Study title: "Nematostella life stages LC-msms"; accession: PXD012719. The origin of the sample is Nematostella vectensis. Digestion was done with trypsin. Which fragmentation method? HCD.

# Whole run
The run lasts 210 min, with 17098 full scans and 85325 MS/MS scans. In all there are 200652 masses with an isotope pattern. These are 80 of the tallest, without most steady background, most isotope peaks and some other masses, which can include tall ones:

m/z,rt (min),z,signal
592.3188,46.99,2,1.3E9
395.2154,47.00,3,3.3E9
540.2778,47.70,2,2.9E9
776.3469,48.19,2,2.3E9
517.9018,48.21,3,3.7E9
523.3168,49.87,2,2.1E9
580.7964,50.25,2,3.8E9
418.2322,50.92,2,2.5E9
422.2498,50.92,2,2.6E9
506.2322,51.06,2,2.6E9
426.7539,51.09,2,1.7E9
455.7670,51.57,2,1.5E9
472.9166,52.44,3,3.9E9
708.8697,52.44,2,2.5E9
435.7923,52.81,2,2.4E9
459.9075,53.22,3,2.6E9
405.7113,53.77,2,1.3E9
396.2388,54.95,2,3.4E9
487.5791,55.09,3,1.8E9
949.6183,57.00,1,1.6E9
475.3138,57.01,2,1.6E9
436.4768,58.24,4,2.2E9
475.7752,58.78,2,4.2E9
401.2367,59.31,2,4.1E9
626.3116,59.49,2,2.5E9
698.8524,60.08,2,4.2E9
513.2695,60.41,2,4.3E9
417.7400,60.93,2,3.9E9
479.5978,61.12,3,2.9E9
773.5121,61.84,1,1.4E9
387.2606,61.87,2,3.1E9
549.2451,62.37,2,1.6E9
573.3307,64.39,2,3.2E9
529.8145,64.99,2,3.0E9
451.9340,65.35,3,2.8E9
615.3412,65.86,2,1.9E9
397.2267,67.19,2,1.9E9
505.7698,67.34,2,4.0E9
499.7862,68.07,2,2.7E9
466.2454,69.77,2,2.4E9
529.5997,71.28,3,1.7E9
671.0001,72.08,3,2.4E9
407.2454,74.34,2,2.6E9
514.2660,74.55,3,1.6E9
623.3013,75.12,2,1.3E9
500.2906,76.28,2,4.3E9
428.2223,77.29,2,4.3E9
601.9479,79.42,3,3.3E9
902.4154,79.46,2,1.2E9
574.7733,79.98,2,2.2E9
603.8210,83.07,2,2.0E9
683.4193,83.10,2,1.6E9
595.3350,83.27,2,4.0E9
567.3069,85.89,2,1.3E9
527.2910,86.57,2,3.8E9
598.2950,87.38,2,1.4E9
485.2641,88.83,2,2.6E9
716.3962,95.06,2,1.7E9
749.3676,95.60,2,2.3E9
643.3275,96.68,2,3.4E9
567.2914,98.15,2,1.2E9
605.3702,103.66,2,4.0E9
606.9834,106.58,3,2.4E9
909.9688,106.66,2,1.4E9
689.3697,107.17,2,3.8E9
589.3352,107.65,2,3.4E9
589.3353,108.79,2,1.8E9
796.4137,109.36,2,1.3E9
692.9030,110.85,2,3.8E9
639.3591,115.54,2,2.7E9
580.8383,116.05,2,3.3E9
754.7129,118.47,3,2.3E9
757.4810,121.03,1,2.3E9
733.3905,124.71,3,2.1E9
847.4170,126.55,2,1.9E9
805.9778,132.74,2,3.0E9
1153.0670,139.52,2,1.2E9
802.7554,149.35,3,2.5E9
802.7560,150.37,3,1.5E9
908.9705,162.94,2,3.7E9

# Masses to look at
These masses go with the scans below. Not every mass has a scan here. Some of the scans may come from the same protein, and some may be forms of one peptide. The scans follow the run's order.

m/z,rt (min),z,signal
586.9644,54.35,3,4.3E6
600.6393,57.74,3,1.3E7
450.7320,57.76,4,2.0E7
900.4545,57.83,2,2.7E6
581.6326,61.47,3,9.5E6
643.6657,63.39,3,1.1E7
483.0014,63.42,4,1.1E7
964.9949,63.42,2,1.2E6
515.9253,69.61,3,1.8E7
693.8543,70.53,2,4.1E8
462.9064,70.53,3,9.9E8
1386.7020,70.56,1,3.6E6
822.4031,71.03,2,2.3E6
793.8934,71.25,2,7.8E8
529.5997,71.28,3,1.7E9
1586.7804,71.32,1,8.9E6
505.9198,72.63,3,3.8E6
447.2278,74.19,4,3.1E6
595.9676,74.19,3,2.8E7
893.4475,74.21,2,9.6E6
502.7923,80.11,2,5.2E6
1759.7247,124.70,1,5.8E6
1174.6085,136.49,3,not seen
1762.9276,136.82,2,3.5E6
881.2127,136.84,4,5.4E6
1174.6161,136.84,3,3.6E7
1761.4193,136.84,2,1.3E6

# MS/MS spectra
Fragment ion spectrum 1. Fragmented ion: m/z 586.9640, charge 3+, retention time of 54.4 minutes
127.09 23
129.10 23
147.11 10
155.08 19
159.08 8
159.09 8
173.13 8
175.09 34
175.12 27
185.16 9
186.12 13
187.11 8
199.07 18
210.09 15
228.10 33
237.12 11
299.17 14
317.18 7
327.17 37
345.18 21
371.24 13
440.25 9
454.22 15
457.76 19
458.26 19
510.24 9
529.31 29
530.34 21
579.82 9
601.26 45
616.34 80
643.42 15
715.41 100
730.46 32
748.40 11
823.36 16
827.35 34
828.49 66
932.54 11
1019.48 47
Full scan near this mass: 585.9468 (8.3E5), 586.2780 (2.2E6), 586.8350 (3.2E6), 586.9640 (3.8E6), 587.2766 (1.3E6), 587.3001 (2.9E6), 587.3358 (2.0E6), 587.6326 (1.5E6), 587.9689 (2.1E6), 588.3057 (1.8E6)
Identified fragments: {"175.12": "y1 +R", "530.34": "y4 +NIK", "643.42": "y5 +L", "730.46": "y6 +S", "579.82": "y9^2 +PEW(+15.99)", "601.26": "b5", "827.35": "b7 +PE", "457.76": "y7-H2O^2", "159.09": "immonium W", "458.26": "y7-H2O^2 13C"}
Possible peptides: {"AEREDPEW(+15.99)SLNIKR": "40%"}

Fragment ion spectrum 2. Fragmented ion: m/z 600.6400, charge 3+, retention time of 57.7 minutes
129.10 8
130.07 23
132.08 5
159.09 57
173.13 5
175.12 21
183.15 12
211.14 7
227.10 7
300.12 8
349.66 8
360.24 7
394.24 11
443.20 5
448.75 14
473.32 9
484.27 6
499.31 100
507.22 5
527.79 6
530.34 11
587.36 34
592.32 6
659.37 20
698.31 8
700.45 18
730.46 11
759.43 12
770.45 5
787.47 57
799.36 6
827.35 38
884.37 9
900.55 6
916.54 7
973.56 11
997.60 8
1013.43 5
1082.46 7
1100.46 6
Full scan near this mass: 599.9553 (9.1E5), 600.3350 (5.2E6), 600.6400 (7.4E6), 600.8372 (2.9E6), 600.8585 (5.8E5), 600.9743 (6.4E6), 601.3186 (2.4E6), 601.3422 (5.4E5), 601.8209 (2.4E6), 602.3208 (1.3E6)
Identified fragments: {"175.12": "y1 +R", "360.24": "y2 +K(+57.02)", "473.32": "y3 +I", "587.36": "y4 +N", "700.45": "y5 +L", "787.47": "y6 +S", "394.24": "y6^2", "973.56": "y7 +W", "698.31": "b6", "349.66": "b6^2", "827.35": "b7 +E", "1013.43": "b8 +W", "507.22": "b8^2", "1100.46": "b9 +S", "770.45": "y6-NH3", "1082.46": "b9-H2O", "799.36": "a7", "227.10": "PE internal", "159.09": "immonium W"}
Possible peptides: {"AEREDPEWSLNIK(+57.02)R": "90%"}

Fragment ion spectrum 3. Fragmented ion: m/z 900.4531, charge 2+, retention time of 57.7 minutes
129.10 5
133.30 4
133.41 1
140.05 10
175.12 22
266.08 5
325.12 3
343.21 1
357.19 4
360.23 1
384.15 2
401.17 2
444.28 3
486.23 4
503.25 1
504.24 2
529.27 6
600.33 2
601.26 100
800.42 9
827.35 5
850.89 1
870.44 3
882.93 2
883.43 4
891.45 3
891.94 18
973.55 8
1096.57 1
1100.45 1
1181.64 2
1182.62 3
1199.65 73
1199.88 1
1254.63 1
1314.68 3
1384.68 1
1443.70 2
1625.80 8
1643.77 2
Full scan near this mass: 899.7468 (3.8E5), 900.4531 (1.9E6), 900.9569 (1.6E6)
Same neutral mass as scan 2, in a different charge state and at about the same time. The peaks in common include that scan's b7, b9, y1, y2 and y7.
Identified fragments: {"175.12": "y1 +R", "360.23": "y2 +K(+57.02)", "973.55": "y7", "1199.65": "y9 +PE", "600.33": "y9^2", "1314.68": "y10 +D", "1443.70": "y11 +E", "800.42": "y12^2 +R", "357.19": "b3 +AER", "486.23": "b4 +E", "601.26": "b5 +D", "827.35": "b7 +PE", "1100.45": "b9 +WS", "1625.80": "b13", "343.21": "y2-NH3", "1181.64": "y9-H2O", "1182.62": "y9-NH3", "891.45": "precursor-H2O^2", "891.94": "precursor-NH3^2", "401.17": "RED internal"}
Possible peptides: {"AEREDPEWSLNIK(+57.02)R": "90%"}

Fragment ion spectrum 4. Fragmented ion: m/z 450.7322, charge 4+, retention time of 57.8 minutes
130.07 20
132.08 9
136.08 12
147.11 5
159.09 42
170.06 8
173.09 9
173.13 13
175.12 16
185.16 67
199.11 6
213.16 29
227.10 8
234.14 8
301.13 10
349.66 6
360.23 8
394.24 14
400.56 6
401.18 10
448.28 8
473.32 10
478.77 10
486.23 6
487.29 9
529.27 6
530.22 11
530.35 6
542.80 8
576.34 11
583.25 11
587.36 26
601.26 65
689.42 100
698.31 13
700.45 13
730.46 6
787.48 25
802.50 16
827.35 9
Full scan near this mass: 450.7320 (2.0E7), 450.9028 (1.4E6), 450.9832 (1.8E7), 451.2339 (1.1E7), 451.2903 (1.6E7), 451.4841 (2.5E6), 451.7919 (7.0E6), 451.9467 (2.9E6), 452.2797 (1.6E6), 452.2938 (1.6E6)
Same neutral mass as scan 2, in a different charge state and at about the same time. Shared peaks include scan 2's b7, y1, y2, y3, y4, y5, y6 and y6^2.
Identified fragments: {"175.12": "y1 +R", "360.23": "y2 +K(+57.02)", "473.32": "y3 +I", "587.36": "y4 +N", "700.45": "y5 +L", "787.48": "y6 +S", "394.24": "y6^2", "487.29": "y7^2 +W", "400.56": "y9^3 +PE", "486.23": "b4", "601.26": "b5 +D", "301.13": "b5^2", "698.31": "b6 +P", "349.66": "b6^2", "827.35": "b7 +E", "478.77": "y7-NH3^2", "542.80": "y8-H2O^2", "583.25": "b5-H2O", "173.09": "a2", "199.11": "PE-CO internal", "227.10": "PE internal", "401.18": "RED internal", "530.22": "ERED internal", "159.09": "immonium W"}
Possible peptides: {"AEREDPEWSLNIK(+57.02)R": "90%"}

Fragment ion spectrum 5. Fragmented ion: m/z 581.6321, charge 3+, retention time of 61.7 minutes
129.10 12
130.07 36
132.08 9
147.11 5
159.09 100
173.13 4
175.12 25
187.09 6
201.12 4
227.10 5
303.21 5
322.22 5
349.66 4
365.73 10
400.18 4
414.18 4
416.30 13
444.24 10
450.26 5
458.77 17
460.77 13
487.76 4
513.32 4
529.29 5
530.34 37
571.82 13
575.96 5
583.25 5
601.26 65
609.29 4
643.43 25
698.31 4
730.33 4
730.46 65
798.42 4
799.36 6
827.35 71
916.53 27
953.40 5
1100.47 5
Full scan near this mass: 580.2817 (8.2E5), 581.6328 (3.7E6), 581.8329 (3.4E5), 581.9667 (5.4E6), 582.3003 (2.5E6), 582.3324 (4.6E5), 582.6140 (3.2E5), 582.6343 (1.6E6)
Against scan 3, this peptide measures about 57.02 Da lighter. The peaks in common include that scan's b5, b7 and y1. Shifted by that mass, divided by the ion's charge: that scan's y2 to 303.21, y7 to 916.53, y9^2 to 571.82.
Identified fragments: {"175.12": "y1 +R", "303.21": "y2 +K", "416.30": "y3 +I", "530.34": "y4 +N", "643.43": "y5 +L", "322.22": "y5^2", "730.46": "y6 +S", "365.73": "y6^2", "916.53": "y7 +W", "458.77": "y7^2", "571.82": "y9^2 +PE", "601.26": "b5", "698.31": "b6 +P", "349.66": "b6^2", "827.35": "b7 +E", "414.18": "b7^2", "513.32": "y4-NH3", "450.26": "y7-NH3^2", "583.25": "b5-H2O", "799.36": "a7", "575.96": "precursor-NH3^3", "173.13": "SL-CO internal", "201.12": "SL internal", "227.10": "PE internal", "159.09": "immonium W"}
Possible peptides: {"AEREDPEWSLNIKR": "99%"}

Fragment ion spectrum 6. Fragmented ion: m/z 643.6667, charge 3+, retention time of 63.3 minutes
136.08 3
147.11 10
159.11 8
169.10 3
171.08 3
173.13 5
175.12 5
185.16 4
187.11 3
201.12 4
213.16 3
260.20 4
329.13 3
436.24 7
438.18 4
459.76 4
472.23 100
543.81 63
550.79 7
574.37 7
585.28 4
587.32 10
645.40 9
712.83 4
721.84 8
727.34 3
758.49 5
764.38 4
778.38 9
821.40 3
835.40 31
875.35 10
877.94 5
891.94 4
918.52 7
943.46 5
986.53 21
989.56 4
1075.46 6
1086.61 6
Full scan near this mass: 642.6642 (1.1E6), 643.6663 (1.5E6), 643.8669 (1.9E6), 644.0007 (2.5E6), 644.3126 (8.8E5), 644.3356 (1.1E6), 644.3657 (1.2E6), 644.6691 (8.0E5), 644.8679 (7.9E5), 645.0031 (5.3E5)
Identified fragments: {"147.11": "y1 +K", "260.20": "y2 +I", "986.53": "y8", "187.11": "b2 +SV", "943.46": "b8", "472.23": "b8^2", "585.28": "b10^2 +PE", "721.84": "b12^2 +WS", "778.38": "b13^2 +L", "835.40": "b14^2 +N", "891.94": "b15^2 +I", "436.24": "y7-H2O^2", "169.10": "b2-H2O", "712.83": "b12-H2O^2", "159.11": "a2", "173.13": "SL-CO internal", "201.12": "SL internal", "727.34": "PEWSLN internal"}
Possible peptides: {"SVRAEREDPEWSLNIK": "99%"}

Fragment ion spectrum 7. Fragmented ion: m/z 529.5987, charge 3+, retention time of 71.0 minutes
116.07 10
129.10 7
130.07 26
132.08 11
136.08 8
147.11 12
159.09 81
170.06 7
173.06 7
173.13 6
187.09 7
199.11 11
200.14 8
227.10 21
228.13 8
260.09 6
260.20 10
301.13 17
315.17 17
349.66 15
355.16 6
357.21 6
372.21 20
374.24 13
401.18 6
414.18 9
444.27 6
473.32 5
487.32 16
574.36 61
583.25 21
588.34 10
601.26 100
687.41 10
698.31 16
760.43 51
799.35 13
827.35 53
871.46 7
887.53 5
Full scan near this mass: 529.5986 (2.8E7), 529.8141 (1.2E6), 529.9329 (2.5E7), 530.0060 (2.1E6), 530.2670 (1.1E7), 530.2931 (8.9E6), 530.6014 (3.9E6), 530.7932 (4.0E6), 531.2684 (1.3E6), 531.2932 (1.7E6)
Relative to scan 5, this peptide measures about 156.10 Da lighter. Shared peaks include scan 5's b5, b6, b6^2, b7 and b7^2. Shifted by that mass: that scan's y2 to 147.11 (y1 here), y3 to 260.20 (y2 here), y4 to 374.24 (y3 here), y5 to 487.32 (y4 here), y6 to 574.36 (y5 here).
Identified fragments: {"147.11": "y1 +K", "260.20": "y2 +I", "374.24": "y3 +N", "487.32": "y4 +L", "574.36": "y5 +S", "760.43": "y6 +W", "601.26": "b5", "301.13": "b5^2", "698.31": "b6 +P", "349.66": "b6^2", "827.35": "b7 +E", "414.18": "b7^2", "129.10": "y1-H2O", "357.21": "y3-NH3", "372.21": "y6-NH3^2", "871.46": "y7-H2O", "583.25": "b5-H2O", "799.35": "a7", "199.11": "PE-CO internal", "200.14": "LN-CO internal", "227.10": "PE internal", "228.13": "LN internal", "315.17": "SLN internal", "401.18": "RED internal", "159.09": "immonium W"}
Possible peptides: {"AEREDPEWSLNIK": "99%"}

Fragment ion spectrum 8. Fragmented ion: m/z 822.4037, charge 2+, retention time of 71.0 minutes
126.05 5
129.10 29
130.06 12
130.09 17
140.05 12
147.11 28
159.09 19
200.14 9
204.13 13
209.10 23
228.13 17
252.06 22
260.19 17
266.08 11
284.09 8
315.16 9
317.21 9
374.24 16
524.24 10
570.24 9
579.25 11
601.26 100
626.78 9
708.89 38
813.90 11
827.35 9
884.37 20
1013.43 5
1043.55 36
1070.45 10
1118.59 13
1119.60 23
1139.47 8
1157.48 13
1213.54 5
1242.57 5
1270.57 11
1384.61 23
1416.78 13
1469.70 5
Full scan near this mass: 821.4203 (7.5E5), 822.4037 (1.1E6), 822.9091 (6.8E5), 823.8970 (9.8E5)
Compared with scan 7, this peptide measures about 57.02 Da heavier. Recurring here: scan 7's b5, y1, y2 and y3. Shifted by that mass: scan 7's b7 to 884.37.
Identified fragments: {"147.11": "y1 +K", "260.19": "y2 +I", "374.24": "y3 +N", "1043.55": "y8", "601.26": "b5", "884.37": "b7 +PE(+57.02)", "1070.45": "b8 +W", "1157.48": "b9 +S", "579.25": "b9^2", "1270.57": "b10 +L", "1384.61": "b11 +N", "129.10": "y1-H2O", "130.09": "y1-NH3", "1139.47": "b9-H2O", "570.24": "b9-H2O^2", "626.78": "b10-H2O^2", "1242.57": "a10", "813.90": "precursor-NH3^2", "200.14": "LN-CO internal", "228.13": "LN internal", "315.16": "SLN internal", "159.09": "immonium W"}
Possible peptides: {"AEREDPE(+57.02)WSLNIK": "70%"}

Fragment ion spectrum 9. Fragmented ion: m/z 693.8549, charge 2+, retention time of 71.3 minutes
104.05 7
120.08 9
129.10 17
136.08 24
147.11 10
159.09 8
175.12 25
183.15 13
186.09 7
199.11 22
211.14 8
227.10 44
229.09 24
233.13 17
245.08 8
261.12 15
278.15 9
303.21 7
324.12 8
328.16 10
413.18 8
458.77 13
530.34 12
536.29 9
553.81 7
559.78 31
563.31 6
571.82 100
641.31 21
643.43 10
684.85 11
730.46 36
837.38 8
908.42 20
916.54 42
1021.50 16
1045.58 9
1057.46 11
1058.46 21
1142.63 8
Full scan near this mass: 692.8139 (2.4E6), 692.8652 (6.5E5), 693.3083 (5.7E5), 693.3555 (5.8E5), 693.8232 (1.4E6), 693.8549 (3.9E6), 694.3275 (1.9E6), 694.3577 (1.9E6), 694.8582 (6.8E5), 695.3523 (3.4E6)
Relative to scan 5, this peptide measures about 356.18 Da lighter. Shared peaks include that scan's y1, y2, y4, y5, y6, y7, y7^2 and y9^2. Shifted by that mass: that scan's b5 to 245.08 (b2 here).
Identified fragments: {"175.12": "y1 +R", "303.21": "y2 +K", "530.34": "y4 +NI", "643.43": "y5 +L", "730.46": "y6 +S", "916.54": "y7 +W", "458.77": "y7^2", "1045.58": "y8 +E", "1142.63": "y9 +P", "571.82": "y9^2", "245.08": "b2 +ED", "563.31": "y9-NH3^2", "324.12": "b3-H2O", "684.85": "precursor-H2O^2", "199.11": "PE-CO internal", "227.10": "PE internal", "413.18": "PEW internal", "159.09": "immonium W"}
Possible peptides: {"EDPEWSLNIKR": "99%"}

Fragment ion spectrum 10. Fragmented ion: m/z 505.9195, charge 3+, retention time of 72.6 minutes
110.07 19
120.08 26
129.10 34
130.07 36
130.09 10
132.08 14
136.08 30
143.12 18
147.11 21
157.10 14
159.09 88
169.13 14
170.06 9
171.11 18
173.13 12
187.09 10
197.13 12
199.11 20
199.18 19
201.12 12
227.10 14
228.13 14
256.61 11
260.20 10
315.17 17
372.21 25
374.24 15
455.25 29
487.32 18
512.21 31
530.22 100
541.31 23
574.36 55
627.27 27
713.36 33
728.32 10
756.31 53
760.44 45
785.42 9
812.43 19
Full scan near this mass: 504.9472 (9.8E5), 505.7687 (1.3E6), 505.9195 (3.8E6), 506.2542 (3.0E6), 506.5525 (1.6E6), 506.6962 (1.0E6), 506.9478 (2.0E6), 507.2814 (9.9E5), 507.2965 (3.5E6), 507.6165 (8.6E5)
Compared with scan 7, the neutral mass is about 71.04 Da lighter. The peaks in common include that scan's y1, y2, y3, y4, y5 and y6. Shifted by that mass: that scan's b5 to 530.22 (b4 here), b6 to 627.27 (b5 here), b7 to 756.31 (b6 here).
Identified fragments: {"147.11": "y1 +K", "260.20": "y2 +I", "374.24": "y3 +N", "487.32": "y4 +L", "574.36": "y5 +S", "760.44": "y6 +W", "530.22": "b4", "627.27": "b5 +P", "756.31": "b6 +E", "129.10": "y1-H2O", "130.09": "y1-NH3", "372.21": "y6-NH3^2", "512.21": "b4-H2O", "256.61": "b4-H2O^2", "728.32": "a6", "173.13": "SL-CO internal", "199.11": "PE-CO internal", "201.12": "SL internal", "227.10": "PE internal", "228.13": "LN internal", "315.17": "SLN internal", "159.09": "immonium W"}
Possible peptides: {"EREDPEWSLNIK": "99%"}

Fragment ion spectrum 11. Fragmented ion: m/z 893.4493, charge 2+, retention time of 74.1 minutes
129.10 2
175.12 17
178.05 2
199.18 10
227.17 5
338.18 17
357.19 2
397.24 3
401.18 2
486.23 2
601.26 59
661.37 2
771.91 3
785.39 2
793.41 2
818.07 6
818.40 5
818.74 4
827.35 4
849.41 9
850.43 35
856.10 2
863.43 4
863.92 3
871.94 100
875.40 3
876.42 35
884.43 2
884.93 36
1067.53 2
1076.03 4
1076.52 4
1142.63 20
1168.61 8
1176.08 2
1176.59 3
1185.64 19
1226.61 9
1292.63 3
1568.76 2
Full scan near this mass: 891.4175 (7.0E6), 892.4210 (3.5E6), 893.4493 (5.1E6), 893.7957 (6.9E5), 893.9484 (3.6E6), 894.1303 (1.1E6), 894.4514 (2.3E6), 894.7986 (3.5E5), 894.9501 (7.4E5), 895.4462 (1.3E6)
Identified fragments: {"175.12": "y1 +R", "1185.64": "y9", "793.41": "y12^2 +RED", "357.19": "b3 +AER", "486.23": "b4 +E", "601.26": "b5 +D", "827.35": "b7 +PE", "1168.61": "y9-NH3", "849.41": "y13-NH3^2", "884.43": "precursor-H2O^2", "884.93": "precursor-NH3^2", "401.18": "RED internal"}
Possible peptides: {"AEREDPEWSLNIK(+43.01)R": "40%"}

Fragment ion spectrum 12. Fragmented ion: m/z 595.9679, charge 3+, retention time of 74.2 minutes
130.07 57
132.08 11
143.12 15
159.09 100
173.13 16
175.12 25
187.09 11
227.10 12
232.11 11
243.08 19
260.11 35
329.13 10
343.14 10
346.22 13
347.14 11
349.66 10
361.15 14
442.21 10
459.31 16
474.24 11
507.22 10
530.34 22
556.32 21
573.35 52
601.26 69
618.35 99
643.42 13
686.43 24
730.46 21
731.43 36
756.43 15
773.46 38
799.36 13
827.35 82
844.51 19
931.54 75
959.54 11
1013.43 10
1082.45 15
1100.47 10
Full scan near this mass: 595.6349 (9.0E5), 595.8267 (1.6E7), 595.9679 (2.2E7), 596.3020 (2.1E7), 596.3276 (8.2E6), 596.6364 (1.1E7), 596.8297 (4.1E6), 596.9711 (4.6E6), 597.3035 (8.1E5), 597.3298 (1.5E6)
Against scan 3, this peptide measures about 14.01 Da lighter. Recurring here: scan 3's b5, b7, b9 and y1. Moved by the same mass: scan 3's y2 to 346.22, y7 to 959.54.
Identified fragments: {"175.12": "y1 +R", "346.22": "y2 +K(+43.01)", "459.31": "y3 +I", "573.35": "y4 +N", "686.43": "y5 +L", "773.46": "y6 +S", "959.54": "y7 +W", "601.26": "b5", "349.66": "b6^2 +P", "827.35": "b7 +E", "1013.43": "b8 +W", "507.22": "b8^2", "1100.47": "b9 +S", "556.32": "y4-NH3", "756.43": "y6-NH3", "1082.45": "b9-H2O", "799.36": "a7", "227.10": "PE internal", "159.09": "immonium W"}
Possible peptides: {"AEREDPEWSLNIK(+43.01)R": "90%"}

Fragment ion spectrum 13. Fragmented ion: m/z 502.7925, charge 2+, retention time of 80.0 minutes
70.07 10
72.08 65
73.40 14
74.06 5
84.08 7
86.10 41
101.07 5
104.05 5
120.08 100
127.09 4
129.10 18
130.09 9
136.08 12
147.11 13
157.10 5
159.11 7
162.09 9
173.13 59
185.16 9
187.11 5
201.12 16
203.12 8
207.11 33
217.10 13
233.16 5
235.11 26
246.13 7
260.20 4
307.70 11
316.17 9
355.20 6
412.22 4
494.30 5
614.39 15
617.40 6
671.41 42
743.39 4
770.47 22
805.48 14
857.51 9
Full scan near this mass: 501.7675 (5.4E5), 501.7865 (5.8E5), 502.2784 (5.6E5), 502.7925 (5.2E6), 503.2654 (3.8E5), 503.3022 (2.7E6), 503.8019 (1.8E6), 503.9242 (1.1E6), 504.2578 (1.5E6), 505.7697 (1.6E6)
Identified fragments: {"147.11": "y1 +K", "260.20": "y2 +I", "614.39": "y6", "307.70": "y6^2", "671.41": "y7 +G", "770.47": "y8 +V", "857.51": "y9 +S", "235.11": "b2 +FS", "129.10": "y1-H2O", "130.09": "y1-NH3", "217.10": "b2-H2O", "316.17": "b3-H2O", "207.11": "a2", "157.10": "VG internal", "159.11": "SV-CO internal", "187.11": "SV internal", "355.20": "PSGL internal", "70.07": "immonium P", "72.08": "immonium V", "84.08": "immonium K-NH3", "86.10": "immonium L/I", "120.08": "immonium F"}
Possible peptides: {"FSVGPSGLIK": "99%"}

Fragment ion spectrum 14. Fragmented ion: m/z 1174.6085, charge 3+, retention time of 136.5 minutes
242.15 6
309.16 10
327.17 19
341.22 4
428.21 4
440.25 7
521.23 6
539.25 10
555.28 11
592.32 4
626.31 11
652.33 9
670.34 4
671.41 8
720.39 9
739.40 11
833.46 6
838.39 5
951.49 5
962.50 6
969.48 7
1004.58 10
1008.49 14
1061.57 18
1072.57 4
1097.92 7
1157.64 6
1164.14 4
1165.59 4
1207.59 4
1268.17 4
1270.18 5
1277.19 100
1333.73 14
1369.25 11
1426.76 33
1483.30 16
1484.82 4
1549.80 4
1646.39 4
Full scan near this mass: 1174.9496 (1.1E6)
Identified fragments: {"671.41": "y7", "1004.58": "y10 +FSV", "1164.14": "y22^2", "1277.19": "y24^2 +PE", "1333.73": "y25^2 +I", "1369.25": "y26^2 +A", "1426.76": "y27^2 +D", "1483.30": "y28^2 +I", "1646.39": "y31^2 +PTQ", "670.34": "b6", "969.48": "b9 +DAI", "1268.17": "y24-H2O^2", "539.25": "b5-H2O", "652.33": "b6-H2O", "951.49": "b9-H2O", "242.15": "QI internal", "309.16": "PTQ-H2O internal", "327.17": "PTQ internal", "428.21": "TPTQ internal", "440.25": "PTQI internal", "555.28": "PTQID internal", "626.31": "PTQIDA internal"}
Possible peptides: {"ETPTQIDAIPEAITELQRPVEADFSVGPSGLIK": "90%"}

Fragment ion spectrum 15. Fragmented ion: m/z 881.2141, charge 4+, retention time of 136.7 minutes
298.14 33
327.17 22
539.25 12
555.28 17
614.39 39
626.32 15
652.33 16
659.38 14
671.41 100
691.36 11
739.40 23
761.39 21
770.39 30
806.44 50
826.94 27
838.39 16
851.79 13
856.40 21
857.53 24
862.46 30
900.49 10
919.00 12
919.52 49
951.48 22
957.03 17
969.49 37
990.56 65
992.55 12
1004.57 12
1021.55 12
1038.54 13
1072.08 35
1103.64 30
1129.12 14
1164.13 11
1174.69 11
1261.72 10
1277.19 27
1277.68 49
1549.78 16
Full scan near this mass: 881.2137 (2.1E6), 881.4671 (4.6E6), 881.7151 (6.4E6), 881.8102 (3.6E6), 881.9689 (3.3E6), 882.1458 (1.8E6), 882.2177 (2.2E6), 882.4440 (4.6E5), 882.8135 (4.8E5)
Same neutral mass as scan 14, at another charge and at about the same time. Recurring here: scan 14's b9, y7, y10, y22^2 and y24^2.
Identified fragments: {"614.39": "y6", "671.41": "y7 +G", "1004.57": "y10 +FSV", "900.49": "y17^2", "957.03": "y18^2 +L", "1021.55": "y19^2 +E", "1072.08": "y20^2 +T", "1164.13": "y22^2 +AI", "1277.19": "y24^2 +PE", "851.79": "y24^3", "856.40": "b8", "969.49": "b9 +I", "539.25": "b5-H2O", "652.33": "b6-H2O", "838.39": "b8-H2O", "951.48": "b9-H2O", "298.14": "PEA internal", "327.17": "PTQ internal", "555.28": "PTQID internal", "626.32": "PTQIDA internal"}
Possible peptides: {"ETPTQIDAIPEAITELQRPVEADFSVGPSGLIK": "90%"}

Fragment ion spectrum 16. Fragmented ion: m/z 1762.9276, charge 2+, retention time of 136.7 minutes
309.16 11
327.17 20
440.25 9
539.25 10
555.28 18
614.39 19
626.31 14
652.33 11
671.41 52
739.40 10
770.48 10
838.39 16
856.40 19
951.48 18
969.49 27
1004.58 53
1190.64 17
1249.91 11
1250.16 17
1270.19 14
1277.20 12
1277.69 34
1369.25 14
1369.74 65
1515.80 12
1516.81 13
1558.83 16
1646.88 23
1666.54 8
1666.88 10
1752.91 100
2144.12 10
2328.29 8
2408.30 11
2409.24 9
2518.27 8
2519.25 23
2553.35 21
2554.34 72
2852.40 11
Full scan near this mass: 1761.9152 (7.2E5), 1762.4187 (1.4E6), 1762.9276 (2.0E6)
Identified fragments: {"614.39": "y6", "671.41": "y7 +G", "770.48": "y8 +V", "1004.58": "y10 +FS", "1190.64": "y12 +AD", "1515.80": "y15 +PVE", "2144.12": "y20", "2554.34": "y24", "1277.69": "y24^2", "1369.74": "y26^2 +AI", "1646.88": "y31^2", "856.40": "b8", "969.49": "b9 +I", "2519.25": "b23", "2852.40": "b26 +FSV", "539.25": "b5-H2O", "652.33": "b6-H2O", "838.39": "b8-H2O", "951.48": "b9-H2O", "1752.91": "precursor-H2O^2", "309.16": "PTQ-H2O internal", "327.17": "PTQ internal", "440.25": "PTQI internal", "555.28": "PTQID internal", "626.31": "PTQIDA internal", "1516.81": "y15 13C"}
Possible peptides: {"ETPTQIDAIPEAITELQ(+0.98)RPVEADFSVGPSGLIK isolated at M+2": "85%"}

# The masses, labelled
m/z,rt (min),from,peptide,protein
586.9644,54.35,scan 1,AEREDPEW(+15.99)SLNIKR (only a guess),"Vitellogenin (A7S177), if the peptide is right"
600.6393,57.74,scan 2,AEREDPEWSLNIK(+57.02)R,Vitellogenin (A7S177)
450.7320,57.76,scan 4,AEREDPEWSLNIK(+57.02)R,Vitellogenin (A7S177)
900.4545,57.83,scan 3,AEREDPEWSLNIK(+57.02)R,Vitellogenin (A7S177)
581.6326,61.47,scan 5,AEREDPEWSLNIKR,Vitellogenin (A7S177)
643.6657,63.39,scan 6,SVRAEREDPEWSLNIK,Vitellogenin (A7S177)
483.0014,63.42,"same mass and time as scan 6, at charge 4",SVRAEREDPEWSLNIK,Vitellogenin (A7S177)
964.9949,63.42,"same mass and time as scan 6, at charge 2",SVRAEREDPEWSLNIK,Vitellogenin (A7S177)
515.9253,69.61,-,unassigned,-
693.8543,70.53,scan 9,EDPEWSLNIKR,Vitellogenin (A7S177)
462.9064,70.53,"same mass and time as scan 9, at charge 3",EDPEWSLNIKR,Vitellogenin (A7S177)
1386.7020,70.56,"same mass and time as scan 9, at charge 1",EDPEWSLNIKR,Vitellogenin (A7S177)
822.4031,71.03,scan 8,AEREDPE(+57.02)WSLNIK (uncertain),"Vitellogenin (A7S177), if the peptide is right"
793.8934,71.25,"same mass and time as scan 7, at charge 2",AEREDPEWSLNIK,Vitellogenin (A7S177)
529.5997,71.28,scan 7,AEREDPEWSLNIK,Vitellogenin (A7S177)
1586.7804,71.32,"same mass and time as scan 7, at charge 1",AEREDPEWSLNIK,Vitellogenin (A7S177)
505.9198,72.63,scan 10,EREDPEWSLNIK,Vitellogenin (A7S177)
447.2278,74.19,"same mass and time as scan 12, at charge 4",AEREDPEWSLNIK(+43.01)R,Vitellogenin (A7S177)
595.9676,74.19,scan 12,AEREDPEWSLNIK(+43.01)R,Vitellogenin (A7S177)
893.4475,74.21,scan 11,AEREDPEWSLNIK(+43.01)R (only a guess),"Vitellogenin (A7S177), if the peptide is right"
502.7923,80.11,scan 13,FSVGPSGLIK,Vitellogenin (A7S177)
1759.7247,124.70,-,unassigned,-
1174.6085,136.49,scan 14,ETPTQIDAIPEAITELQRPVEADFSVGPSGLIK,Vitellogenin (A7S177)
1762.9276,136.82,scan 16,ETPTQIDAIPEAITELQ(+0.98)RPVEADFSVGPSGLIK isolated at M+2,Vitellogenin (A7S177)
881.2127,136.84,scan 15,ETPTQIDAIPEAITELQRPVEADFSVGPSGLIK,Vitellogenin (A7S177)
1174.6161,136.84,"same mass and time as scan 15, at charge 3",ETPTQIDAIPEAITELQRPVEADFSVGPSGLIK,Vitellogenin (A7S177)
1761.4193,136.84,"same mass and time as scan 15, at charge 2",ETPTQIDAIPEAITELQRPVEADFSVGPSGLIK,Vitellogenin (A7S177)

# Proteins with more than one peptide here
- Scans 2, 3, 4, 5, 6, 7, 9, 10, 12, 13, 14, 15 and 16: 7 peptides of Vitellogenin (NEMVEDRAFT_v1g205229, A7S177). These scans cover residues 156-205 of its 1488 residues. Scans 1, 8 and 11 may belong here too.